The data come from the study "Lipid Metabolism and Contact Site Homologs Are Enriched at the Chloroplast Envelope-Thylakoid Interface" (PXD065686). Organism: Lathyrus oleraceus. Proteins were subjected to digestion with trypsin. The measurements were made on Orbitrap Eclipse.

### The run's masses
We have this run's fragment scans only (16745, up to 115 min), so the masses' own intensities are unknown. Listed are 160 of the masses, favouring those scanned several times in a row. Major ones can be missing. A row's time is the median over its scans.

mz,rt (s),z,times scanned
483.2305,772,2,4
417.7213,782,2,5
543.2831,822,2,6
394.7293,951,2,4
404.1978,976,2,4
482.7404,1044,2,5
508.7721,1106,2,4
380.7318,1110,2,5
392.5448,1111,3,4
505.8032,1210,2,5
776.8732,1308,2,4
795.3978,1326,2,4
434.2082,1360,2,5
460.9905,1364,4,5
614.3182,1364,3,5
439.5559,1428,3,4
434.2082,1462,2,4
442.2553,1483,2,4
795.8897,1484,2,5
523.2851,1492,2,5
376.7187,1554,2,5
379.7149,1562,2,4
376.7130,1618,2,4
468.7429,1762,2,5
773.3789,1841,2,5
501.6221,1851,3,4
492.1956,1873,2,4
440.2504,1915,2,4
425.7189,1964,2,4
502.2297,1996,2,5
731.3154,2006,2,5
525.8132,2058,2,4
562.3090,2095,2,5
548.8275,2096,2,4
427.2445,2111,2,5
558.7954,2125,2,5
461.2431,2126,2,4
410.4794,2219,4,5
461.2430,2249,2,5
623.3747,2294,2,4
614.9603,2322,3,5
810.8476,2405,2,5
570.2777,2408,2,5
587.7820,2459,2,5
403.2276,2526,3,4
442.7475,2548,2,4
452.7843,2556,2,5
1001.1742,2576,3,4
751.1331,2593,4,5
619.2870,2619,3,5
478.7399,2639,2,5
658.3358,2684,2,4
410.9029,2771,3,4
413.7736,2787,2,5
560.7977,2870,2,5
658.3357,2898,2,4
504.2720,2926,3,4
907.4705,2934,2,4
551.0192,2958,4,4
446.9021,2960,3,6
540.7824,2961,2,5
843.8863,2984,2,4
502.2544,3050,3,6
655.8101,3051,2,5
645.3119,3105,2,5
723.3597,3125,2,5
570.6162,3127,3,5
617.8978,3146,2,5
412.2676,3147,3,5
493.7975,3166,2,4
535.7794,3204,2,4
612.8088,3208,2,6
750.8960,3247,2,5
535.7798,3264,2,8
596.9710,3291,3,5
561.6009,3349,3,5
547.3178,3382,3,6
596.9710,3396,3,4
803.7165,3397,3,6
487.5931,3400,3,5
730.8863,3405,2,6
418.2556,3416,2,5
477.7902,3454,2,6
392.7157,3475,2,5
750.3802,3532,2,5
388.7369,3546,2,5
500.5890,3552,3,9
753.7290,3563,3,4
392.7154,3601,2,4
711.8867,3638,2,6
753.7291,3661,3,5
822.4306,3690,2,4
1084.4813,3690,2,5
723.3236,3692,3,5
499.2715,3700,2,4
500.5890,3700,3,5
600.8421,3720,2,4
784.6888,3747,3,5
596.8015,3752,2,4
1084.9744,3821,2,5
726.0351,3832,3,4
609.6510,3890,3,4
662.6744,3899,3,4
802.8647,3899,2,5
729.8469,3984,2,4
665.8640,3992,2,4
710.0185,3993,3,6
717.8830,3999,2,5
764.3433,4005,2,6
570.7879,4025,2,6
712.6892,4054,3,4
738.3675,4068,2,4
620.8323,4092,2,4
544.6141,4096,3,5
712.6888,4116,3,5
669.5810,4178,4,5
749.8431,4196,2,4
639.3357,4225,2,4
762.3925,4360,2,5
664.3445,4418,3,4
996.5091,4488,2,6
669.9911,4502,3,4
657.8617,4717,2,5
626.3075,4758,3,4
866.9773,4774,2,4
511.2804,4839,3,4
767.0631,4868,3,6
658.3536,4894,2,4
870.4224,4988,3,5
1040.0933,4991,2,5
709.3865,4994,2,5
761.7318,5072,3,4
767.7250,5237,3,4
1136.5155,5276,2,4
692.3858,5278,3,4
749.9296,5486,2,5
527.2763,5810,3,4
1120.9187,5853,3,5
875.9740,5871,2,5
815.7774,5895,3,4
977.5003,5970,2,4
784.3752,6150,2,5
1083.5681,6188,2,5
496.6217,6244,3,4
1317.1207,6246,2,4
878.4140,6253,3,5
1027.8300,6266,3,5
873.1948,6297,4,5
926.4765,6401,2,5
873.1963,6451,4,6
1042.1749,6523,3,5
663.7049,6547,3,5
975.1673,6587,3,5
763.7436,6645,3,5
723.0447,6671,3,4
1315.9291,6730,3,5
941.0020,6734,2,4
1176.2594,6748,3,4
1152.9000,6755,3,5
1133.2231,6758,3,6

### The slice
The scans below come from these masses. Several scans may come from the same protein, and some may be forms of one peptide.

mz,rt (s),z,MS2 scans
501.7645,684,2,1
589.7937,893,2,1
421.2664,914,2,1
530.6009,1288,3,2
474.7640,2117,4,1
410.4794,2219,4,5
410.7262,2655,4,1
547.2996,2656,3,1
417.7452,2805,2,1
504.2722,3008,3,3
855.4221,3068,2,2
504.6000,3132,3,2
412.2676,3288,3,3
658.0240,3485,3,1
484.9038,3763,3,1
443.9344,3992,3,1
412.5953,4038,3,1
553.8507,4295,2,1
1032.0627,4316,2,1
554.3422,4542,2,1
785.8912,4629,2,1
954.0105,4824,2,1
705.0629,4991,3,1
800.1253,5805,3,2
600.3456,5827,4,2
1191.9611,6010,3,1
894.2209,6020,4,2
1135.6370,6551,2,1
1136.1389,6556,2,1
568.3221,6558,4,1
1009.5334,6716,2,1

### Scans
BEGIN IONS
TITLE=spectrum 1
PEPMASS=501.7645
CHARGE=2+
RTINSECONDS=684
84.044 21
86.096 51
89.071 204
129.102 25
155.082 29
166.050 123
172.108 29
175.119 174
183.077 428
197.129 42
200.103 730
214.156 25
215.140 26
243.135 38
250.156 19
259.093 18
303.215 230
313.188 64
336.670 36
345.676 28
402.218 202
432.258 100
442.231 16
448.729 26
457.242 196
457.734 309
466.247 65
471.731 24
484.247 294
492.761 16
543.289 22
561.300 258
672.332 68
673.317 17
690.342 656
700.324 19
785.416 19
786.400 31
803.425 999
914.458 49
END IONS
Proposed sequence: AQIEEEKR - 99%
Marked peaks:
y(1)+ 175.119
y(2)+ 303.215
y(3)+ 432.258
y(4)+ 561.300
y(5)+ 690.342
y(5)++ 345.676
y(6)+ 803.425
y(6)++ 402.218
y(7)++ 466.247
b(2)+ 200.103
b(3)+ 313.188
b(4)+ 442.231
y(4)-H2O+ 543.289
y(5)-H2O+ 672.332
y(5)-NH3+ 673.317
y(5)-H2O++ 336.670
y(6)-H2O+ 785.416
y(6)-NH3+ 786.400
y(7)-NH3+ 914.458
y(7)-H2O++ 457.242
y(7)-NH3++ 457.734
b(2)-NH3+ 183.077
a(2)+ 172.108
precursor-H2O++ 492.761
int(IE-CO) 215.140
int(IE) 243.135
int(EE) 259.093
E-H2O immonium 84.044
L/I immonium 86.096

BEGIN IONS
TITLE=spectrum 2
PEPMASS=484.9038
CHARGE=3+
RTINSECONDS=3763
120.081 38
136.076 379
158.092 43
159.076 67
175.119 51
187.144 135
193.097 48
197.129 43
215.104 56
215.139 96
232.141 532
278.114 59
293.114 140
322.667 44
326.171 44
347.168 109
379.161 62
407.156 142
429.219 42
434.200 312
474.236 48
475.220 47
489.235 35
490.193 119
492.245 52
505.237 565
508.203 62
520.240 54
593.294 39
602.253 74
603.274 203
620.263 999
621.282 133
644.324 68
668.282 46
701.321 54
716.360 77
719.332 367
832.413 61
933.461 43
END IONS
Proposed sequence: GGYEITIVDASDGR - 99%
Marked peaks:
y(1)+ 175.119
y(2)+ 232.141
y(3)+ 347.168
y(4)+ 434.200
y(5)+ 505.237
y(6)+ 620.263
y(7)+ 719.332
y(8)+ 832.413
y(9)+ 933.461
b(3)+ 278.114
b(4)+ 407.156
b(5)+ 520.240
y(1)-NH3+ 158.092
y(6)-H2O+ 602.253
y(7)-H2O+ 701.321
b(6)-H2O+ 603.274
b(7)-H2O+ 716.360
a(4)+ 379.161
a(5)+ 492.245
int(AS) 159.076
int(IT-CO) 187.144
int(IT-H2O) 197.129
int(VD) 215.104
int(IT) 215.139
int(YE) 293.114
Y immonium 136.076

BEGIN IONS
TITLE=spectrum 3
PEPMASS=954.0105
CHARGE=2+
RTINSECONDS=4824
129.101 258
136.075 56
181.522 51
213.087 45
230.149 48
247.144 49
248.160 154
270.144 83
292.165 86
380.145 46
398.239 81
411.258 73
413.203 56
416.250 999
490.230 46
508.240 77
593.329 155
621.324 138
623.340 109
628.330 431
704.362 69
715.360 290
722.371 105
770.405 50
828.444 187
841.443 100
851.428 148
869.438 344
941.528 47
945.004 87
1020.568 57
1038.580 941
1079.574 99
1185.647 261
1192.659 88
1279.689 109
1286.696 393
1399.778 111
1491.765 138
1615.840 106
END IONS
Proposed sequence: KYSEITFPILSPDPATK - 99%
Marked peaks:
y(2)+ 248.160
y(4)+ 416.250
y(6)+ 628.330
y(7)+ 715.360
y(8)+ 828.444
y(9)+ 941.528
y(10)+ 1038.580
y(11)+ 1185.647
y(11)++ 593.329
y(12)+ 1286.696
y(13)+ 1399.778
y(15)+ 1615.840
b(2)+ 292.165
b(4)+ 508.240
b(5)+ 621.324
b(6)+ 722.371
b(7)+ 869.438
b(9)+ 1079.574
b(10)+ 1192.659
b(11)+ 1279.689
b(13)+ 1491.765
y(1)-H2O+ 129.101
y(2)-H2O+ 230.149
y(4)-H2O+ 398.239
y(10)-H2O+ 1020.568
b(4)-H2O+ 490.230
b(6)-H2O+ 704.362
b(7)-H2O+ 851.428
a(7)+ 841.443
precursor-H2O++ 945.004
int(PD) 213.087
int(PAT) 270.144
int(YSE) 380.145
int(PILS) 411.258
int(LSPD) 413.203
int(PILSPD) 623.340
Y immonium 136.075

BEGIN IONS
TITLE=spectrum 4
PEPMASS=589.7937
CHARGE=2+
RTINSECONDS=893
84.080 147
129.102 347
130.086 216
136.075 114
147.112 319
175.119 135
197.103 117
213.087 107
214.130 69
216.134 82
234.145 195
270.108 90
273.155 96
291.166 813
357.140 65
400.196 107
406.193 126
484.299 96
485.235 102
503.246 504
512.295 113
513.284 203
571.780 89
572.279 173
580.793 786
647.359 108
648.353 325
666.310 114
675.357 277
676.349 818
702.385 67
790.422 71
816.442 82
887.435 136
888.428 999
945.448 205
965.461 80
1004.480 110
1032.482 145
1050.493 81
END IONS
Proposed sequence: GRGQ(+0.98)IYPDGSK - 98%
Marked peaks:
y(1)+ 147.112
y(2)+ 234.145
y(3)+ 291.166
y(4)+ 406.193
y(5)+ 503.246
y(6)+ 666.310
y(9)+ 965.461
b(2)+ 214.130
b(4)+ 400.196
b(5)+ 513.284
b(6)+ 676.349
b(8)+ 888.428
b(9)+ 945.448
b(10)+ 1032.482
y(1)-H2O+ 129.102
y(1)-NH3+ 130.086
y(2)-H2O+ 216.134
y(3)-H2O+ 273.155
y(5)-H2O+ 485.235
b(2)-NH3+ 197.103
a(10)+ 1004.480
precursor-H2O++ 580.793
int(PD) 213.087
int(PDG) 270.108
int(PDGS) 357.140
K-NH3 immonium 84.080
Y immonium 136.075

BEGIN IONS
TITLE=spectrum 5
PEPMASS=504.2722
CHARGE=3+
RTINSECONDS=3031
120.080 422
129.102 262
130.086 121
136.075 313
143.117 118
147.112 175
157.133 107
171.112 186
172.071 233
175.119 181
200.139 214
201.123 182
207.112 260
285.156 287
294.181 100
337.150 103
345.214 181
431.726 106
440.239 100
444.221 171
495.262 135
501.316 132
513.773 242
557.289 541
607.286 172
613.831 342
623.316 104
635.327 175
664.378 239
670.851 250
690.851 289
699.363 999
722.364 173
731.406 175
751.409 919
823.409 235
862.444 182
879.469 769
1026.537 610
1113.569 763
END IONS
Proposed sequence: IGNLSFQSYRPTK - 99%
Marked peaks:
y(1)+ 147.112
y(3)+ 345.214
y(4)+ 501.316
y(5)+ 664.378
y(6)+ 751.409
y(7)+ 879.469
y(7)++ 440.239
y(8)+ 1026.537
y(8)++ 513.773
y(9)+ 1113.569
y(9)++ 557.289
y(10)++ 613.831
y(11)++ 670.851
y(12)++ 699.363
b(2)+ 171.112
b(3)+ 285.156
y(1)-H2O+ 129.102
y(1)-NH3+ 130.086
y(7)-NH3+ 862.444
y(7)-NH3++ 431.726
y(12)-NH3++ 690.851
a(2)+ 143.117
int(GN) 172.071
int(LS) 201.123
F immonium 120.080
Y immonium 136.075

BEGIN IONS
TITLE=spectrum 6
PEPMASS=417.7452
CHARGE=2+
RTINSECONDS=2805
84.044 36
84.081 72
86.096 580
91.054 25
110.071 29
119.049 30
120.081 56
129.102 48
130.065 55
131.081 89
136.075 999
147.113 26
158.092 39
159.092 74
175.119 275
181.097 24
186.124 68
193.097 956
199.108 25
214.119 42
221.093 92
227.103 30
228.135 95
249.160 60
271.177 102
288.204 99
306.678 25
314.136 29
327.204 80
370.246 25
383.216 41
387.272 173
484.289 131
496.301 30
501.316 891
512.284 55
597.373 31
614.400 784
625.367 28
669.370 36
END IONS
Proposed sequence: GYINVLR - 99%
Marked peaks:
y(1)+ 175.119
y(2)+ 288.204
y(3)+ 387.272
y(4)+ 501.316
y(5)+ 614.400
b(2)+ 221.093
y(1)-NH3+ 158.092
y(2)-NH3+ 271.177
y(3)-NH3+ 370.246
y(4)-NH3+ 484.289
y(5)-NH3+ 597.373
a(2)+ 193.097
int(NV-CO) 186.124
int(NV) 214.119
int(IN) 228.135
int(INV) 327.204
L/I immonium 86.096
Y immonium 136.075

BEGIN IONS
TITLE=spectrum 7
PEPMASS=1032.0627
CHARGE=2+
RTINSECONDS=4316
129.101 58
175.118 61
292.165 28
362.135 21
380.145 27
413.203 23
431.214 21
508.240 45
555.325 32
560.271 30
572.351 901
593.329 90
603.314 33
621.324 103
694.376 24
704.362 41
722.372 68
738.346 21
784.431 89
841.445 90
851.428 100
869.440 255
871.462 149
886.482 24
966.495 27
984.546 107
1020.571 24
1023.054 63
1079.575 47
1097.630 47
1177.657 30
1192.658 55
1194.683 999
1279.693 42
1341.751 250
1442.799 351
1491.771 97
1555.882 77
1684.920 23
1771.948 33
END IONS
Relative to scan 3, this peptide measures about 156.10 Da heavier. The peaks in common include that scan's b(4)+, b(5)+, b(6)+, b(7)+, b(9)+, b(10)+, b(11)+ and b(13)+. Moved by the same mass: that scan's y(4)+ to 572.351 (y(5)+ here), y(6)+ to 784.431 (y(7)+ here), y(7)+ to 871.462 (y(8)+ here), y(8)+ to 984.546 (y(9)+ here), y(9)+ to 1097.630 (y(10)+ here).
Proposed sequence: KYSEITFPILSPDPATKR - 99%
Marked peaks:
y(1)+ 175.118
y(5)+ 572.351
y(7)+ 784.431
y(8)+ 871.462
y(9)+ 984.546
y(10)+ 1097.630
y(11)+ 1194.683
y(12)+ 1341.751
y(13)+ 1442.799
y(14)+ 1555.882
y(15)+ 1684.920
y(16)+ 1771.948
y(16)++ 886.482
b(2)+ 292.165
b(4)+ 508.240
b(5)+ 621.324
b(6)+ 722.372
b(7)+ 869.440
b(8)+ 966.495
b(9)+ 1079.575
b(10)+ 1192.658
b(11)+ 1279.693
b(13)+ 1491.771
y(5)-NH3+ 555.325
y(11)-NH3+ 1177.657
b(5)-H2O+ 603.314
b(6)-H2O+ 704.362
b(7)-H2O+ 851.428
a(5)+ 593.329
a(6)+ 694.376
a(7)+ 841.445
precursor-H2O++ 1023.054
int(YSE-H2O) 362.135
int(YSE) 380.145
int(LSPD) 413.203
int(SEIT) 431.214

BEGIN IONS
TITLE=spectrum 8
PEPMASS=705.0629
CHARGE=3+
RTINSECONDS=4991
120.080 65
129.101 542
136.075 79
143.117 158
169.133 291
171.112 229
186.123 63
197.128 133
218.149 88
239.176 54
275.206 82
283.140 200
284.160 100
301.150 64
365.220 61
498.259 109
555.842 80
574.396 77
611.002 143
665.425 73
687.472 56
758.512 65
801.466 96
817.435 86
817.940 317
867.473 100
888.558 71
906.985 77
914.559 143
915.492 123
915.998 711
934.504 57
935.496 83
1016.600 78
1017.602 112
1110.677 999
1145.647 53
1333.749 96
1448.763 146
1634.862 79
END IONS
Proposed sequence: VAIPVSVDSTQEEALSVLKK - 90%
Marked peaks:
y(2)+ 275.206
y(5)+ 574.396
y(6)+ 687.472
y(7)+ 758.512
y(9)+ 1016.600
y(15)++ 817.435
y(17)++ 915.492
b(2)+ 171.112
y(1)-H2O+ 129.101
y(17)-NH3++ 906.985
a(2)+ 143.117

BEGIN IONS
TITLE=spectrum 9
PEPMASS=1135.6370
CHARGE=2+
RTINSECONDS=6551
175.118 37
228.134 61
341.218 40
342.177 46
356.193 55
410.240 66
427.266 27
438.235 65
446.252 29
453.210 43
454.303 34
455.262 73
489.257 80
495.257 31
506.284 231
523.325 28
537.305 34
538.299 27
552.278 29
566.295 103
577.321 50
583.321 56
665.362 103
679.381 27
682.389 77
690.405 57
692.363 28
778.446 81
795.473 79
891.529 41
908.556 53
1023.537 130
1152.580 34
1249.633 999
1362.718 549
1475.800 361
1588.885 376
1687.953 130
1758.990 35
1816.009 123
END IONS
Proposed sequence: GALNVGAVLILPEGFELAPPHR - 99%
Marked peaks:
y(1)+ 175.118
y(4)+ 506.284
y(5)+ 577.321
y(6)+ 690.405
y(9)+ 1023.537
y(10)+ 1152.580
y(11)+ 1249.633
y(12)+ 1362.718
y(13)+ 1475.800
y(14)+ 1588.885
y(15)+ 1687.953
y(16)+ 1758.990
y(17)+ 1816.009
b(4)+ 356.193
b(5)+ 455.262
b(7)+ 583.321
b(8)+ 682.389
b(9)+ 795.473
b(10)+ 908.556
y(4)-NH3+ 489.257
b(5)-NH3+ 438.235
b(6)-NH3+ 495.257
b(7)-NH3+ 566.295
b(8)-NH3+ 665.362
b(9)-NH3+ 778.446
b(10)-NH3+ 891.529
a(5)+ 427.266
int(LN) 228.134
int(GAVL) 341.218
int(NVGA) 342.177

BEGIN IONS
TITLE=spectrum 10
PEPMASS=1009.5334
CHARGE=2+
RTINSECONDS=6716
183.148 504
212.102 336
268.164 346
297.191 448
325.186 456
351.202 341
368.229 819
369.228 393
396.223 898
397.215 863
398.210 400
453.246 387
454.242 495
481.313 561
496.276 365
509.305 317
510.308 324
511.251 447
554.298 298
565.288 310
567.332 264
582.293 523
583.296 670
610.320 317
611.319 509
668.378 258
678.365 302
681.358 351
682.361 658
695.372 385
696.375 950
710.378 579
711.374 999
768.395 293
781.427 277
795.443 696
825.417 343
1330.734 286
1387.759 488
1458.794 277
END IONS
Proposed sequence: IGPEYAGPFGILQALADGTK - 90%
Marked peaks:
y(13)+ 1330.734
y(14)+ 1387.759
y(15)+ 1458.794
b(3)+ 268.164

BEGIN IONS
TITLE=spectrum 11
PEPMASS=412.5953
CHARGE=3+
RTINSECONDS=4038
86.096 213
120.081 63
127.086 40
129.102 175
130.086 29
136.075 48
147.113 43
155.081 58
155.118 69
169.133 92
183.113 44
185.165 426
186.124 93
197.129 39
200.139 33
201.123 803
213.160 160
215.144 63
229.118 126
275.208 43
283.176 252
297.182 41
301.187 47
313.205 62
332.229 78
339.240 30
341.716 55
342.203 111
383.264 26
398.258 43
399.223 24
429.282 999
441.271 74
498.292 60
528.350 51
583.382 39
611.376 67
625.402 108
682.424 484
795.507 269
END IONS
Proposed sequence: N(+0.98)ILVIGPVPGKK - 98%
Marked peaks:
y(1)+ 147.113
y(2)+ 275.208
y(3)+ 332.229
y(4)+ 429.282
y(4)++ 215.144
y(5)+ 528.350
y(6)+ 625.402
y(6)++ 313.205
y(7)+ 682.424
y(7)++ 341.716
y(8)+ 795.507
y(8)++ 398.258
b(2)+ 229.118
b(3)+ 342.203
b(4)+ 441.271
b(6)+ 611.376
y(1)-H2O+ 129.102
y(1)-NH3+ 130.086
a(2)+ 201.123
a(6)+ 583.382
int(GP-CO) 127.086
int(GP) 155.081
int(PV-CO) 169.133
int(LV-CO) 185.165
int(GK) 186.124
int(PV) 197.129
int(LV) 213.160
int(PGK) 283.176
int(LVIG) 383.264
L/I immonium 86.096

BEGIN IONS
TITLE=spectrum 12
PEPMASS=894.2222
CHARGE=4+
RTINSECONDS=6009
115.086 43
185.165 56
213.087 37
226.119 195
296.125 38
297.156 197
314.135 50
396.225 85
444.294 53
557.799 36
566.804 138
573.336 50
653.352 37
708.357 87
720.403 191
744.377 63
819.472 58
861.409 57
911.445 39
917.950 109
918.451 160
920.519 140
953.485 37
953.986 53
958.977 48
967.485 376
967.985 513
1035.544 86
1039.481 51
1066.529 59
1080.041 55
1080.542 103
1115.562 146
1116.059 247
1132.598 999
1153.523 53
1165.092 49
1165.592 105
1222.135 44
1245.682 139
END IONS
Proposed sequence: IVC(+57.02)ANC(+57.02)HLANKPVDIEVPQAVLPDTVFEAVVR - 90%
Marked peaks:
y(4)+ 444.294
y(5)+ 573.336
y(6)+ 720.403
y(7)+ 819.472
y(8)+ 920.519
y(9)+ 1035.544
y(10)+ 1132.598
y(10)++ 566.804
y(11)+ 1245.682
b(9)+ 1039.481
b(10)+ 1153.523
b(16)++ 917.950
b(17)++ 967.485
b(19)++ 1080.041
b(20)++ 1115.562
b(21)++ 1165.092
y(10)-H2O++ 557.799
b(17)-NH3++ 958.977
a(2)+ 185.165
int(PD) 213.087
int(PQ) 226.119
int(PDT-H2O) 296.125
int(PQA) 297.156
int(PDT) 314.135
int(VPQA) 396.225
int(PVDIEV) 653.352
b(16)++ isotope 918.451
b(17)++ isotope 967.985
b(19)++ isotope 1080.542
b(20)++ isotope 1116.059
b(21)++ isotope 1165.592

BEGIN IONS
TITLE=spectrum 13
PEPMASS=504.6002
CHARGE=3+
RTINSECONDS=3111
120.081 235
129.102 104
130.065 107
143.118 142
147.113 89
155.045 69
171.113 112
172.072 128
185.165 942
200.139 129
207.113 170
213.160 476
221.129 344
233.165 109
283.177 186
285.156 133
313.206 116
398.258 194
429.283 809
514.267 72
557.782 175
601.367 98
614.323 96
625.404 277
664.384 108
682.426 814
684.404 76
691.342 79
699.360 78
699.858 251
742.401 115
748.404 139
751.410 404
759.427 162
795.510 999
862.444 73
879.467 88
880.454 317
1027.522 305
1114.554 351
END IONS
Compared with scan 5, this peptide measures about 0.98 Da heavier. Shared peaks include that scan's b(2)+, b(3)+, y(1)+, y(5)+ and y(6)+. Shifted by that mass, divided by the ion's charge: that scan's y(7)+ to 880.454, y(8)+ to 1027.522, y(8)++ to 514.267, y(9)+ to 1114.554, y(9)++ to 557.782.
Proposed sequence: IGNLSFQ(+0.98)SYRPTK - 98%
Marked peaks:
y(1)+ 147.113
y(5)+ 664.384
y(6)+ 751.410
y(7)+ 880.454
y(8)+ 1027.522
y(8)++ 514.267
y(9)+ 1114.554
y(9)++ 557.782
y(10)++ 614.323
y(12)++ 699.858
b(2)+ 171.113
b(3)+ 285.156
y(1)-H2O+ 129.102
y(7)-H2O+ 862.444
y(12)-NH3++ 691.342
a(2)+ 143.118
F immonium 120.081

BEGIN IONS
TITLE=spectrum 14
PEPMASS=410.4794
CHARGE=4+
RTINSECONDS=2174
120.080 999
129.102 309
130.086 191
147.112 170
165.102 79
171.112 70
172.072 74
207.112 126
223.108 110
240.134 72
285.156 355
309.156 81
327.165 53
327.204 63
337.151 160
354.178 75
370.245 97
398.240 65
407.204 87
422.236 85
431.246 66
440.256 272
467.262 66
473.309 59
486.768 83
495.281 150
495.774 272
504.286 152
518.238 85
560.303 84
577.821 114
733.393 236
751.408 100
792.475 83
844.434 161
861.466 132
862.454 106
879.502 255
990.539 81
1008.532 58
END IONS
Compared with scan 5, this peptide measures about 128.09 Da heavier. The peaks in common include that scan's b(2)+, b(3)+ and y(1)+. Shifted by that mass, divided by the ion's charge: scan 5's y(3)+ to 473.309 (y(4)+ here), y(5)+ to 792.475 (y(6)+ here), y(6)+ to 879.502 (y(7)+ here), y(7)++ to 504.286 (y(8)++ here), y(8)++ to 577.821 (y(9)++ here).
Proposed sequence: IGNLSFQSYRPTKK - 99%
Marked peaks:
y(1)+ 147.112
y(4)+ 473.309
y(6)+ 792.475
y(7)+ 879.502
y(7)++ 440.256
y(8)++ 504.286
y(9)++ 577.821
b(2)+ 171.112
b(3)+ 285.156
b(4)+ 398.240
y(1)-H2O+ 129.102
y(1)-NH3+ 130.086
y(8)-NH3+ 990.539
y(8)-H2O++ 495.281
y(8)-NH3++ 495.774
b(5)-H2O+ 467.262
a(4)+ 370.245
int(GN) 172.072
int(PTK) 327.204
int(SYR) 407.204
F immonium 120.080

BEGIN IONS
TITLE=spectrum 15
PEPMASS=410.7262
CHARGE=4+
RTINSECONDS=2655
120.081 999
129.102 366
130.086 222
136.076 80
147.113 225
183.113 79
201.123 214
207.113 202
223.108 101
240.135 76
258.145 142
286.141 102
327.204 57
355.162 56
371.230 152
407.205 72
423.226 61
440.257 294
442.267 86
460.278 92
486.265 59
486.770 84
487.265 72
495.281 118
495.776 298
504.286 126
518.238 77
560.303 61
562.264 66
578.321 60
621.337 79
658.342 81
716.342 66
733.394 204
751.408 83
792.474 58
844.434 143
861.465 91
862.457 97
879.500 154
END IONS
Compared with scan 14, this peptide measures about 0.99 Da heavier. Recurring here: scan 14's y(1)+, y(6)+, y(7)+, y(7)++ and y(8)++. Shifted by that mass: scan 14's b(3)+ to 286.141.
Proposed sequence: IGN(+0.98)LSFQSYRPTKK - 95%
Marked peaks:
y(1)+ 147.113
y(6)+ 792.474
y(7)+ 879.500
y(7)++ 440.257
y(8)++ 504.286
y(10)++ 621.337
b(3)+ 286.141
y(1)-H2O+ 129.102
y(1)-NH3+ 130.086
y(8)-H2O++ 495.281
y(8)-NH3++ 495.776
a(3)+ 258.145
int(LS-H2O) 183.113
int(LS) 201.123
int(PTK) 327.204
int(SYR) 407.205
F immonium 120.081
Y immonium 136.076

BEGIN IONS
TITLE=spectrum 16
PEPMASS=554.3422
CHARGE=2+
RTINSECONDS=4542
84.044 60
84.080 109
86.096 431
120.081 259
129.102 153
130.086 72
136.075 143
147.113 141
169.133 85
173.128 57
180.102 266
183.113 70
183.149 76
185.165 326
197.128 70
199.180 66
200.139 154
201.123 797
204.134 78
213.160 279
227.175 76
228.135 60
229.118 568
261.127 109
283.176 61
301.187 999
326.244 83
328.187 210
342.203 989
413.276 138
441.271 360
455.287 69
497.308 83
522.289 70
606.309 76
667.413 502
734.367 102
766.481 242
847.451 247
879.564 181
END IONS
Compared with scan 11, the neutral mass is about 128.09 Da lighter. The peaks in common include scan 11's b(2)+, b(3)+, b(4)+ and y(1)+. Shifted by that mass: scan 11's y(3)+ to 204.134 (y(2)+ here), y(4)+ to 301.187 (y(3)+ here), y(6)+ to 497.308 (y(5)+ here), y(8)+ to 667.413 (y(7)+ here).
Proposed sequence: N(+0.98)ILVIGPVPGK - 98%
Marked peaks:
y(1)+ 147.113
y(2)+ 204.134
y(3)+ 301.187
y(5)+ 497.308
y(7)+ 667.413
y(8)+ 766.481
y(9)+ 879.564
b(2)+ 229.118
b(3)+ 342.203
b(4)+ 441.271
y(1)-H2O+ 129.102
y(1)-NH3+ 130.086
y(3)-H2O+ 283.176
a(2)+ 201.123
a(4)+ 413.276
int(PV-CO) 169.133
int(LV-CO) 185.165
int(PV) 197.128
int(IL-CO) 199.180
int(LV) 213.160
int(IL) 227.175
int(ILV) 326.244
K-NH3 immonium 84.080
L/I immonium 86.096

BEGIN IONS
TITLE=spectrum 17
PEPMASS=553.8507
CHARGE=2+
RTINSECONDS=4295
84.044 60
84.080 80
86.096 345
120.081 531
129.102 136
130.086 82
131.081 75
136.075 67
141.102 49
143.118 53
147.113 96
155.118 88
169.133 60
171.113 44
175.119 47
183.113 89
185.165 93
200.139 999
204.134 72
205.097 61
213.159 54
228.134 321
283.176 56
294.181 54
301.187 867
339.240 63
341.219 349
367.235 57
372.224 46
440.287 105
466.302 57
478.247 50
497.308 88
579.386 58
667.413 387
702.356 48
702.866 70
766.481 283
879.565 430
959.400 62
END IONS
Relative to scan 16, this peptide measures about 0.98 Da lighter. The peaks in common include scan 16's y(1)+, y(2)+, y(3)+, y(5)+, y(7)+, y(8)+ and y(9)+. Shifted by that mass: scan 16's b(2)+ to 228.134, b(3)+ to 341.219, b(4)+ to 440.287.
Proposed sequence: NILVIGPVPGK - 99%
Marked peaks:
y(1)+ 147.113
y(2)+ 204.134
y(3)+ 301.187
y(5)+ 497.308
y(7)+ 667.413
y(8)+ 766.481
y(9)+ 879.565
b(2)+ 228.134
b(3)+ 341.219
b(4)+ 440.287
y(1)-H2O+ 129.102
y(1)-NH3+ 130.086
y(3)-H2O+ 283.176
a(2)+ 200.139
int(IG-CO) 143.118
int(IG) 171.113
int(LV-CO) 185.165
int(LV) 213.159
int(PVP) 294.181
int(VIGP) 367.235
K-NH3 immonium 84.080
L/I immonium 86.096

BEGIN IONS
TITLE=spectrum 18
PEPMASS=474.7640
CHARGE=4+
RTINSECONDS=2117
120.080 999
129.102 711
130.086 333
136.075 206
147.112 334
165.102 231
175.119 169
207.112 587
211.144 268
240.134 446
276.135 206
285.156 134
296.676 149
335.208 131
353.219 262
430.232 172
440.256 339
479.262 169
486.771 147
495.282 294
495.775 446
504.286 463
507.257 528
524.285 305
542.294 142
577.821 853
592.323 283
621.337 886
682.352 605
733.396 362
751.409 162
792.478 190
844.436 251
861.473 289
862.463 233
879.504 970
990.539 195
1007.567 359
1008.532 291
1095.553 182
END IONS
Relative to scan 14, this peptide measures about 257.14 Da heavier. Shared peaks include scan 14's y(1)+, y(6)+, y(7)+, y(7)++, y(8)++ and y(9)++. Moved by the same mass: that scan's b(3)+ to 542.294 (b(5)+ here).
Proposed sequence: EKIGNLSFQSYRPTKK - 90%
Marked peaks:
y(1)+ 147.112
y(6)+ 792.478
y(7)+ 879.504
y(7)++ 440.256
y(8)+ 1007.567
y(8)++ 504.286
y(9)++ 577.821
y(10)++ 621.337
b(5)+ 542.294
y(1)-H2O+ 129.102
y(1)-NH3+ 130.086
y(8)-NH3+ 990.539
y(8)-H2O++ 495.282
y(8)-NH3++ 495.775
b(2)-H2O+ 240.134
b(3)-H2O+ 353.219
b(5)-H2O+ 524.285
int(FQ) 276.135
int(IGN) 285.156
F immonium 120.080
Y immonium 136.075

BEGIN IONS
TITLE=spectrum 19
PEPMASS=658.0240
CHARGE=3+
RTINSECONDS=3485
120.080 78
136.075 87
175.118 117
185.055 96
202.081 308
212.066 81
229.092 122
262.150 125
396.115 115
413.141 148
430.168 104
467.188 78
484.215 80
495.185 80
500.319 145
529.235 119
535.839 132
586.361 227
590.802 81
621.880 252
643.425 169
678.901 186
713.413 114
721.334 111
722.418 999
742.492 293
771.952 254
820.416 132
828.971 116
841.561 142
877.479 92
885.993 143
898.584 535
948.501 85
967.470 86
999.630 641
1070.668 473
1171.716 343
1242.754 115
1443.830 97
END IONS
Proposed sequence: SNNNVSNATATGVVNKIIR - 99%
Marked peaks:
y(1)+ 175.118
y(5)+ 643.425
y(6)+ 742.492
y(7)+ 841.561
y(8)+ 898.584
y(9)+ 999.630
y(9)++ 500.319
y(10)+ 1070.668
y(10)++ 535.839
y(11)+ 1171.716
y(11)++ 586.361
y(12)+ 1242.754
y(12)++ 621.880
y(13)++ 678.901
y(14)+ 1443.830
y(14)++ 722.418
y(15)++ 771.952
y(16)++ 828.971
y(17)++ 885.993
b(2)+ 202.081
b(4)+ 430.168
b(5)+ 529.235
y(14)-H2O++ 713.413
y(17)-NH3++ 877.479
b(2)-NH3+ 185.055
b(4)-NH3+ 413.141
int(NN) 229.092

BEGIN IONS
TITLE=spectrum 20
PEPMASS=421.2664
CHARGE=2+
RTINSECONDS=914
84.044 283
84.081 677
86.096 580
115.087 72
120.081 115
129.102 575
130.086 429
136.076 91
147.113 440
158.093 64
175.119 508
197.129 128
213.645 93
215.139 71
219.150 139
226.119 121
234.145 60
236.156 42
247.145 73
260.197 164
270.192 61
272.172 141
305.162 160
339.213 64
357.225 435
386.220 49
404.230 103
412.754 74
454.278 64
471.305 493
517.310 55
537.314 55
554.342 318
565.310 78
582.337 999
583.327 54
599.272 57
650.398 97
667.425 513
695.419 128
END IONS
Proposed sequence: RLSPQIK - 98%
Marked peaks:
y(1)+ 147.113
y(2)+ 260.197
b(2)+ 270.192
b(3)+ 357.225
b(4)+ 454.278
b(5)+ 582.337
b(6)+ 695.419
y(1)-H2O+ 129.102
y(1)-NH3+ 130.086
b(3)-H2O+ 339.213
b(5)-NH3+ 565.310
a(5)+ 554.342
a(6)+ 667.425
precursor-NH3++ 412.754
int(PQ) 226.119
Q-NH3 immonium 84.044
K-NH3 immonium 84.081
L/I immonium 86.096

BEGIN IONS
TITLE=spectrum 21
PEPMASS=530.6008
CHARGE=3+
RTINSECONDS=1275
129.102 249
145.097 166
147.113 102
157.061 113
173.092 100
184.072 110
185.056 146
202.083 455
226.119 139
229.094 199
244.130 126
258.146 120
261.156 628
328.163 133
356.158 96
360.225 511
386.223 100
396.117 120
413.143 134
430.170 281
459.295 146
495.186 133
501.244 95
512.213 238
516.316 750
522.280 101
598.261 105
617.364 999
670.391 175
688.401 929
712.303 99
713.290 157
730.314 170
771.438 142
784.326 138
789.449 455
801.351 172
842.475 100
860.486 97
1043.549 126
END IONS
Compared with scan 19, the neutral mass is about 382.27 Da lighter. Recurring here: that scan's b(2)+ and b(4)+. Shifted by that mass: scan 19's y(5)+ to 261.156 (y(2)+ here), y(6)+ to 360.225 (y(3)+ here), y(7)+ to 459.295 (y(4)+ here), y(8)+ to 516.316 (y(5)+ here), y(9)+ to 617.364 (y(6)+ here).
Proposed sequence: SNNNVSNATATGVVNK - 99%
Marked peaks:
y(1)+ 147.113
y(2)+ 261.156
y(3)+ 360.225
y(4)+ 459.295
y(5)+ 516.316
y(6)+ 617.364
y(7)+ 688.401
y(8)+ 789.449
y(9)+ 860.486
b(2)+ 202.083
b(4)+ 430.170
b(7)+ 730.314
b(8)+ 801.351
y(1)-H2O+ 129.102
y(2)-NH3+ 244.130
y(7)-H2O+ 670.391
y(8)-H2O+ 771.438
y(8)-H2O++ 386.223
y(9)-H2O+ 842.475
y(11)-H2O+ 1043.549
y(11)-H2O++ 522.280
b(2)-H2O+ 184.072
b(2)-NH3+ 185.056
b(4)-NH3+ 413.143
b(5)-NH3+ 512.213
b(6)-H2O+ 598.261
b(7)-H2O+ 712.303
b(7)-NH3+ 713.290
b(8)-NH3+ 784.326
int(AT-CO) 145.097
int(AT) 173.092
int(NN) 229.094
int(TGV) 258.146
int(NNV) 328.163

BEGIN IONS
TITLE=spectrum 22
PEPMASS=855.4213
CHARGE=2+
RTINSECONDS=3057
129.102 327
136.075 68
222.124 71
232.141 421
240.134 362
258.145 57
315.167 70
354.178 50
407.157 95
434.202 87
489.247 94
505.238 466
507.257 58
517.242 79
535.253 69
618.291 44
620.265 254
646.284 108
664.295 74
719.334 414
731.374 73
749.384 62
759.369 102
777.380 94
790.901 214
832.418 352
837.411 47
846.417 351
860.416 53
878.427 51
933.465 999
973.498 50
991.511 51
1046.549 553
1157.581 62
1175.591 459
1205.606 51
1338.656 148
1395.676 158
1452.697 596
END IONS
Relative to scan 2, this peptide measures about 257.14 Da heavier. The peaks in common include scan 2's y(2)+, y(4)+, y(5)+, y(6)+, y(7)+, y(8)+ and y(9)+. Moved by the same mass: that scan's b(3)+ to 535.253 (b(5)+ here), b(4)+ to 664.295 (b(6)+ here), b(5)+ to 777.380 (b(7)+ here).
Proposed sequence: EKGGYEITIVDASDGR - 99%
Marked peaks:
y(2)+ 232.141
y(4)+ 434.202
y(5)+ 505.238
y(6)+ 620.265
y(7)+ 719.334
y(8)+ 832.418
y(9)+ 933.465
y(10)+ 1046.549
y(11)+ 1175.591
y(12)+ 1338.656
y(13)+ 1395.676
y(14)+ 1452.697
y(15)++ 790.901
b(2)+ 258.145
b(3)+ 315.167
b(5)+ 535.253
b(6)+ 664.295
b(7)+ 777.380
b(8)+ 878.427
b(9)+ 991.511
b(11)+ 1205.606
y(11)-H2O+ 1157.581
b(2)-H2O+ 240.134
b(4)-H2O+ 354.178
b(5)-H2O+ 517.242
b(6)-H2O+ 646.284
b(7)-H2O+ 759.369
b(8)-H2O+ 860.416
b(9)-H2O+ 973.498
a(5)+ 507.257
a(7)+ 749.384
precursor-H2O++ 846.417
int(GGYE) 407.157
Y immonium 136.075

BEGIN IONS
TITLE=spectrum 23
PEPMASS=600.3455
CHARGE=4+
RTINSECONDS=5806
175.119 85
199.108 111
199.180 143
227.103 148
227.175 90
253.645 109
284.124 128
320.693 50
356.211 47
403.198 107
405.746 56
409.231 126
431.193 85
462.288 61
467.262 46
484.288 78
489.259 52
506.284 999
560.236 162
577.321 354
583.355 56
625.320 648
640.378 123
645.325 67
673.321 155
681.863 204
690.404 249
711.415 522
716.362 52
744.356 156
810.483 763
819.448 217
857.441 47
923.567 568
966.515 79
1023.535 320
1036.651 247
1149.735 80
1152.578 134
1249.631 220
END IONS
Compared with scan 9, this peptide measures about 128.09 Da heavier. Shared peaks include that scan's y(1)+, y(4)+, y(5)+, y(6)+, y(9)+, y(10)+ and y(11)+. Moved by the same mass: scan 9's b(4)+ to 484.288 (b(5)+ here), b(5)+ to 583.355 (b(6)+ here), b(7)+ to 711.415 (b(8)+ here), b(8)+ to 810.483 (b(9)+ here), b(9)+ to 923.567 (b(10)+ here).
Proposed sequence: KGALNVGAVLILPEGFELAPPHR - 99%
Marked peaks:
y(1)+ 175.119
y(3)+ 409.231
y(4)+ 506.284
y(4)++ 253.645
y(5)+ 577.321
y(6)+ 690.404
y(7)+ 819.448
y(8)+ 966.515
y(9)+ 1023.535
y(10)+ 1152.578
y(11)+ 1249.631
y(11)++ 625.320
y(12)++ 681.863
b(5)+ 484.288
b(6)+ 583.355
b(7)+ 640.378
b(7)++ 320.693
b(8)+ 711.415
b(8)++ 356.211
b(9)+ 810.483
b(9)++ 405.746
b(10)+ 923.567
b(10)++ 462.288
b(11)+ 1036.651
b(12)+ 1149.735
y(4)-NH3+ 489.259
b(5)-NH3+ 467.262
int(PE-CO) 199.108
int(LI-CO) 199.180
int(PE) 227.103
int(LI) 227.175
int(PEG) 284.124
int(PEGF) 431.193
int(PEGFE) 560.236
int(PEGFEL) 673.321

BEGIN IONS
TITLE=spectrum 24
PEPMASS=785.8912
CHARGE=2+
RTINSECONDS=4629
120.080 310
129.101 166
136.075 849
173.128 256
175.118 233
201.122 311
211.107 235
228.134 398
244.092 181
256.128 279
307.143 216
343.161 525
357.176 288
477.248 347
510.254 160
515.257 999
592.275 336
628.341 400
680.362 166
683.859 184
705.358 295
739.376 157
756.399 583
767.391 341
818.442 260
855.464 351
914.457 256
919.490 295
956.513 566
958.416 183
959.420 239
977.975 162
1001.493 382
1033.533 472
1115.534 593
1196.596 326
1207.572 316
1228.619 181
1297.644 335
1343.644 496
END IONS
Proposed sequence: VQDINSFSGLESFK - 99%
Marked peaks:
y(4)+ 510.254
y(6)+ 680.362
y(7)+ 767.391
y(8)+ 914.457
y(9)+ 1001.493
y(10)+ 1115.534
y(11)+ 1228.619
y(12)+ 1343.644
b(2)+ 228.134
b(3)+ 343.161
y(1)-H2O+ 129.101
b(2)-NH3+ 211.107
int(QDI) 357.176
F immonium 120.080

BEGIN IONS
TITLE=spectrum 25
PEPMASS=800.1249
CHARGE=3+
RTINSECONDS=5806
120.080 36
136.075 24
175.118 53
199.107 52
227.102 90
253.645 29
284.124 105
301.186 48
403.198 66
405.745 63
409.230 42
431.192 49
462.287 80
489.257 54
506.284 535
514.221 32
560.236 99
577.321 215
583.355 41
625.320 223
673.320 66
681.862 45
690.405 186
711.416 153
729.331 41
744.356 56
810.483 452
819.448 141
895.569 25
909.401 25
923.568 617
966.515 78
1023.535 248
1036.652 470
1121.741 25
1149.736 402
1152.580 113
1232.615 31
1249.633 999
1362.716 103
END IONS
The same neutral mass as scan 23, at another charge and at about the same time. Recurring here: that scan's y(6)+, y(7)+, y(8)+, y(9)+, y(10)+, y(11)+, y(11)++ and y(12)++.
Proposed sequence: KGALNVGAVLILPEGFELAPPHR - 99%
Marked peaks:
y(1)+ 175.118
y(3)+ 409.230
y(4)+ 506.284
y(4)++ 253.645
y(5)+ 577.321
y(6)+ 690.405
y(7)+ 819.448
y(8)+ 966.515
y(9)+ 1023.535
y(10)+ 1152.580
y(11)+ 1249.633
y(11)++ 625.320
y(12)+ 1362.716
y(12)++ 681.862
b(6)+ 583.355
b(8)+ 711.416
b(9)+ 810.483
b(9)++ 405.745
b(10)+ 923.568
b(10)++ 462.287
b(11)+ 1036.652
b(12)+ 1149.736
y(4)-NH3+ 489.257
y(11)-NH3+ 1232.615
b(3)-H2O++ 120.080
a(10)+ 895.569
a(12)+ 1121.741
int(PE-CO) 199.107
int(PE) 227.102
int(PEG) 284.124
int(PEGF) 431.192
int(PEGFE) 560.236
int(PEGFEL) 673.320

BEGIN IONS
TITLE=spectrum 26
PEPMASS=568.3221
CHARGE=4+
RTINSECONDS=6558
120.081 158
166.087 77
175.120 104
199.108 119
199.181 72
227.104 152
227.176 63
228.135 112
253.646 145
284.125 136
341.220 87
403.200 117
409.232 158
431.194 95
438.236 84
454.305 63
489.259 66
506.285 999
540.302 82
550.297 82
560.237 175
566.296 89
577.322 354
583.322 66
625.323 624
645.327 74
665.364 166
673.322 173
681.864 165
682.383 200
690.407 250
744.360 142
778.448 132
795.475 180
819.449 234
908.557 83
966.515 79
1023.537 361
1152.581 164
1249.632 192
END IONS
The same neutral mass as scan 9, in a different charge state and at about the same time. Recurring here: scan 9's b(10)+, y(1)+, y(4)+, y(5)+, y(6)+, y(9)+, y(10)+ and y(11)+.
Proposed sequence: GALNVGAVLILPEGFELAPPHR - 99%
Marked peaks:
y(1)+ 175.120
y(3)+ 409.232
y(4)+ 506.285
y(4)++ 253.646
y(5)+ 577.322
y(6)+ 690.407
y(7)+ 819.449
y(8)+ 966.515
y(9)+ 1023.537
y(10)+ 1152.581
y(11)+ 1249.632
y(11)++ 625.323
y(12)++ 681.864
b(7)+ 583.322
b(8)+ 682.383
b(9)+ 795.475
b(10)+ 908.557
y(4)-NH3+ 489.259
b(5)-NH3+ 438.236
b(7)-NH3+ 566.296
b(8)-NH3+ 665.364
b(9)-NH3+ 778.448
int(PE-CO) 199.108
int(LI-CO) 199.181
int(PE) 227.104
int(LI) 227.176
int(LN) 228.135
int(PEG) 284.125
int(GAVL) 341.220
int(PEGF) 431.194
int(PEGFE) 560.237
int(PEGFEL) 673.322
F immonium 120.081

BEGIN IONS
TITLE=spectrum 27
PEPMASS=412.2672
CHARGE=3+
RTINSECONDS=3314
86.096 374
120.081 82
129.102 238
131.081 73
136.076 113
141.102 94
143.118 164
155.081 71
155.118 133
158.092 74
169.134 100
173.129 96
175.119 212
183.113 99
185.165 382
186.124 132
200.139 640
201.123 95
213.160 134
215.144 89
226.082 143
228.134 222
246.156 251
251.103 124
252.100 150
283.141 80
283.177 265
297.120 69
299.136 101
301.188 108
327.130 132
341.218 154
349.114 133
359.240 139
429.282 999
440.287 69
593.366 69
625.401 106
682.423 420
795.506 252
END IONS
Relative to scan 11, this peptide measures about 0.98 Da lighter. Recurring here: scan 11's y(4)+, y(4)++, y(6)+, y(7)+ and y(8)+. Shifted by that mass: scan 11's b(2)+ to 228.134, b(3)+ to 341.218, b(4)+ to 440.287.
Proposed sequence: NILVIGPVPGKK - 99%
Marked peaks:
y(4)+ 429.282
y(4)++ 215.144
y(6)+ 625.401
y(7)+ 682.423
y(8)+ 795.506
b(2)+ 228.134
b(3)+ 341.218
b(4)+ 440.287
y(1)-H2O+ 129.102
b(6)-NH3+ 593.366
a(2)+ 200.139
int(GP) 155.081
int(LV-CO) 185.165
int(GK) 186.124
int(LV) 213.160
int(PGK) 283.177
L/I immonium 86.096

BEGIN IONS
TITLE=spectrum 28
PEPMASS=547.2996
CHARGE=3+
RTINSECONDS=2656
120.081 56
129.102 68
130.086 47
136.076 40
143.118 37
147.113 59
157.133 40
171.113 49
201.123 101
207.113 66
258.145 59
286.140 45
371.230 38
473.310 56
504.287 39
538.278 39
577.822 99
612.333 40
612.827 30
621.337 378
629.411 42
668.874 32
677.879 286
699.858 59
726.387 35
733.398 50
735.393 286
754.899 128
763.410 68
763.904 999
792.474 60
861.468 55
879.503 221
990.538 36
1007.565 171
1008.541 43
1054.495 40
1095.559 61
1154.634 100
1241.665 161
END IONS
Same neutral mass as scan 15, in a different charge state and at about the same time. The peaks in common include that scan's b(3)+, y(1)+, y(6)+, y(7)+, y(8)++ and y(10)++.
Proposed sequence: IGN(+0.98)LSFQSYRPTKK - 99%
Marked peaks:
y(1)+ 147.113
y(4)+ 473.310
y(5)+ 629.411
y(6)+ 792.474
y(7)+ 879.503
y(8)+ 1007.565
y(8)++ 504.287
y(9)+ 1154.634
y(9)++ 577.822
y(10)+ 1241.665
y(10)++ 621.337
y(11)++ 677.879
y(12)++ 735.393
y(13)++ 763.904
b(2)+ 171.113
b(3)+ 286.140
y(1)-H2O+ 129.102
y(1)-NH3+ 130.086
y(8)-NH3+ 990.538
y(10)-H2O++ 612.333
y(10)-NH3++ 612.827
y(11)-H2O++ 668.874
y(12)-H2O++ 726.387
y(13)-H2O++ 754.899
a(2)+ 143.118
a(3)+ 258.145
int(LS) 201.123
F immonium 120.081
Y immonium 136.076

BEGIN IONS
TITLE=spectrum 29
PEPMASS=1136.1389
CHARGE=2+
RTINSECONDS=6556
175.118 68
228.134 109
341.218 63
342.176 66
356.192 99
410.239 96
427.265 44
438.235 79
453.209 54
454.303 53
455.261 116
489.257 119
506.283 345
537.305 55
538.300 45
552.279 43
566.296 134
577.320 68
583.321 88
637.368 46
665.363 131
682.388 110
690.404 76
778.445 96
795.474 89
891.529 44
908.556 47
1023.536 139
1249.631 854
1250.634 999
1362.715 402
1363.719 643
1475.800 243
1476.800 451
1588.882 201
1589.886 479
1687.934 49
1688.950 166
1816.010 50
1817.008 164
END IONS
Proposed sequence: GALNVGAVLILPEGFELAPPHR selected as M+1 - 99%
Marked peaks:
y(1)+ 175.118
y(4)+ 506.283
y(5)+ 577.320
y(6)+ 690.404
y(9)+ 1023.536
y(11)+ 1249.631
y(12)+ 1362.715
y(13)+ 1475.800
y(14)+ 1588.882
y(17)+ 1816.010
b(4)+ 356.192
b(5)+ 455.261
b(7)+ 583.321
b(8)+ 682.388
b(9)+ 795.474
b(10)+ 908.556
y(4)-NH3+ 489.257
b(5)-NH3+ 438.235
b(7)-NH3+ 566.296
b(8)-NH3+ 665.363
b(9)-NH3+ 778.445
b(10)-NH3+ 891.529
a(5)+ 427.265
int(LN) 228.134
int(GAVL) 341.218
int(NVGA) 342.176
y(11)+ isotope 1250.634
y(12)+ isotope 1363.719
y(13)+ isotope 1476.800
y(14)+ isotope 1589.886
y(17)+ isotope 1817.008

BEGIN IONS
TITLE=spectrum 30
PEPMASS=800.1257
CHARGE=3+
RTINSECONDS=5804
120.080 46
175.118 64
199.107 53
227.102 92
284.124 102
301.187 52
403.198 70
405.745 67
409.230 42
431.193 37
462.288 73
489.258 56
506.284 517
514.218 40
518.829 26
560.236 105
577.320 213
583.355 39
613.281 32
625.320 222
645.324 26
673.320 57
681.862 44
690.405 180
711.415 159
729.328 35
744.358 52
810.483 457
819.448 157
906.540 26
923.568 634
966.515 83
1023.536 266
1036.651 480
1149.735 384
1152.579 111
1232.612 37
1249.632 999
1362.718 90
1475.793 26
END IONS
The same neutral mass as scan 23, in a different charge state and at about the same time. Recurring here: that scan's y(6)+, y(7)+, y(8)+, y(9)+, y(10)+, y(11)+, y(11)++ and y(12)++.
Proposed sequence: KGALNVGAVLILPEGFELAPPHR - 99%
Marked peaks:
y(1)+ 175.118
y(3)+ 409.230
y(4)+ 506.284
y(5)+ 577.320
y(6)+ 690.405
y(7)+ 819.448
y(8)+ 966.515
y(9)+ 1023.536
y(10)+ 1152.579
y(11)+ 1249.632
y(11)++ 625.320
y(12)+ 1362.718
y(12)++ 681.862
y(13)+ 1475.793
b(6)+ 583.355
b(8)+ 711.415
b(9)+ 810.483
b(9)++ 405.745
b(10)+ 923.568
b(10)++ 462.288
b(11)+ 1036.651
b(11)++ 518.829
b(12)+ 1149.735
y(4)-NH3+ 489.258
y(11)-NH3+ 1232.612
b(3)-H2O++ 120.080
b(10)-NH3+ 906.540
int(PE-CO) 199.107
int(PE) 227.102
int(PEG) 284.124
int(PEGF) 431.193
int(PEGFE) 560.236
int(PEGFEL) 673.320

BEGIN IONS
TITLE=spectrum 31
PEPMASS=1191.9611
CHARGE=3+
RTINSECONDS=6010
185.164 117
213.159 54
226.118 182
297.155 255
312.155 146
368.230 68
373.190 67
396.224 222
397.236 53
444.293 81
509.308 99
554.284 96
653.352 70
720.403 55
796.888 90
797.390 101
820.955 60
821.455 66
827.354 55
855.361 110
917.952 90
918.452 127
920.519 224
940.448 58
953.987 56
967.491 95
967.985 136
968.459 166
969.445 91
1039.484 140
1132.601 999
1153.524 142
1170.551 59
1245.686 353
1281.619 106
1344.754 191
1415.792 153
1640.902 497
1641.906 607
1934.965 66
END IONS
The same neutral mass as scan 12, at another charge and at about the same time. Shared peaks include scan 12's b(10)+, b(16)++, b(17)++, y(4)+, y(6)+, y(8)+, y(10)+ and y(11)+.
Proposed sequence: IVC(+57.02)ANC(+57.02)HLANKPVDIEVPQAVLPDTVFEAVVR - 99%
Marked peaks:
y(4)+ 444.293
y(6)+ 720.403
y(8)+ 920.519
y(10)+ 1132.601
y(11)+ 1245.686
y(12)+ 1344.754
y(13)+ 1415.792
y(15)+ 1640.902
y(15)++ 820.955
b(2)+ 213.159
b(3)+ 373.190
b(7)+ 855.361
b(9)+ 1039.484
b(10)+ 1153.524
b(11)+ 1281.619
b(14)++ 796.888
b(16)++ 917.952
b(17)++ 967.491
a(2)+ 185.164
int(PQ) 226.118
int(PQA) 297.155
int(PVD) 312.155
int(VPQA) 396.224
int(PQAVL) 509.308
int(PVDIE) 554.284
int(PVDIEV) 653.352
b(14)++ isotope 797.390
y(15)++ isotope 821.455
b(16)++ isotope 918.452
b(17)++ isotope 967.985
y(15)+ isotope 1641.906

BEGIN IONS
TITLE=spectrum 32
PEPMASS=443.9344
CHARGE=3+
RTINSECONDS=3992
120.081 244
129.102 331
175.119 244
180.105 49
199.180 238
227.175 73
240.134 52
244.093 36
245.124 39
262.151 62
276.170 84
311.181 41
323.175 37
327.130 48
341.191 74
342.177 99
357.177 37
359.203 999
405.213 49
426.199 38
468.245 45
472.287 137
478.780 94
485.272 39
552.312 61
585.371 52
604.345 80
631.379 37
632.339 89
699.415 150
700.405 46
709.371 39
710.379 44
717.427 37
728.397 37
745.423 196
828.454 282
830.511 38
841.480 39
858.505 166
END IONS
Proposed sequence: LLFKENLIPSR - 99%
Marked peaks:
y(1)+ 175.119
y(2)+ 262.151
y(3)+ 359.203
y(3)++ 180.105
y(4)+ 472.287
y(5)+ 585.371
y(6)+ 699.415
y(7)+ 828.454
y(8)++ 478.780
y(9)++ 552.312
b(2)+ 227.175
b(5)+ 631.379
b(6)+ 745.423
b(7)+ 858.505
y(2)-NH3+ 245.124
y(3)-H2O+ 341.191
y(3)-NH3+ 342.177
b(6)-NH3+ 728.397
b(7)-NH3+ 841.480
a(2)+ 199.180
a(6)+ 717.427
a(7)+ 830.511
int(EN) 244.093
int(FK) 276.170
int(ENL) 357.177
int(FKE) 405.213
int(KENL) 485.272
F immonium 120.081

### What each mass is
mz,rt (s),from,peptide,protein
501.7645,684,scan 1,AQIEEEKR,"Triose phosphate/phosphate translocator, chloroplastic (P21727)"
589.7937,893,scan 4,GRGQ(+0.98)IYPDGSK,petA
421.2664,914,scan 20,RLSPQIK,petA
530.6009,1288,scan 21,SNNNVSNATATGVVNK,a variant or close relative of petA
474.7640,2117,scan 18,EKIGNLSFQSYRPTKK,petA
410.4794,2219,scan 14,IGNLSFQSYRPTKK,petA
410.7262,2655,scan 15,IGN(+0.98)LSFQSYRPTKK,petA
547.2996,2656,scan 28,IGN(+0.98)LSFQSYRPTKK,petA
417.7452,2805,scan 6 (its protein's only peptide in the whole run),GYINVLR,N-acetyltransferase domain-containing protein (A0A9D4YGZ8) (rests on one peptide)
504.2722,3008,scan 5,IGNLSFQSYRPTK,petA
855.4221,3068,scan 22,EKGGYEITIVDASDGR,a variant or close relative of petA
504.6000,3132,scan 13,IGNLSFQ(+0.98)SYRPTK,petA
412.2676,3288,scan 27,NILVIGPVPGKK,petA
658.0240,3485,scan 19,SNNNVSNATATGVVNKIIR,a variant or close relative of petA
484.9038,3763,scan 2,GGYEITIVDASDGR,a variant or close relative of petA
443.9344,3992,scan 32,LLFKENLIPSR,ndhA
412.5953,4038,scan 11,N(+0.98)ILVIGPVPGKK,petA
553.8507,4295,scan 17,NILVIGPVPGK,petA
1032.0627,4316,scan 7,KYSEITFPILSPDPATKR,petA
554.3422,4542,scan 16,N(+0.98)ILVIGPVPGK,petA
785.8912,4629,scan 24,VQDINSFSGLESFK,ndhA
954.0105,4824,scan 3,KYSEITFPILSPDPATK,petA
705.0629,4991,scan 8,VAIPVSVDSTQEEALSVLKK,SLH domain-containing protein (A0A9D4YFH8)
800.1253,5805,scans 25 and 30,KGALNVGAVLILPEGFELAPPHR,petA
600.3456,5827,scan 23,KGALNVGAVLILPEGFELAPPHR,petA
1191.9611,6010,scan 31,IVC(+57.02)ANC(+57.02)HLANKPVDIEVPQAVLPDTVFEAVVR,petA
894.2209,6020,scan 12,IVC(+57.02)ANC(+57.02)HLANKPVDIEVPQAVLPDTVFEAVVR,petA
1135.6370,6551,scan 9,GALNVGAVLILPEGFELAPPHR,petA
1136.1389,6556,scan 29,GALNVGAVLILPEGFELAPPHR selected as M+1,petA
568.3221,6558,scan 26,GALNVGAVLILPEGFELAPPHR,petA
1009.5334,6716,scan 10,IGPEYAGPFGILQALADGTK,ndhA

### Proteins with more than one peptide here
- Scans 2, 3, 4, 5, 7, 9, 11, 12, 13, 14, 15, 16, 17, 18, 19, 20, 21, 22, 23, 25, 26, 27, 28, 29, 30 and 31: 16 peptides of Cytochrome f (petA, P00155) or of its close relatives.
- Scans 10, 24 and 32: 3 peptides of NAD(P)H-quinone oxidoreductase subunit 1, chloroplastic (ndhA, A0A0F6NG26). These scans cover residues 8-21 and 62-92 of its 367 residues.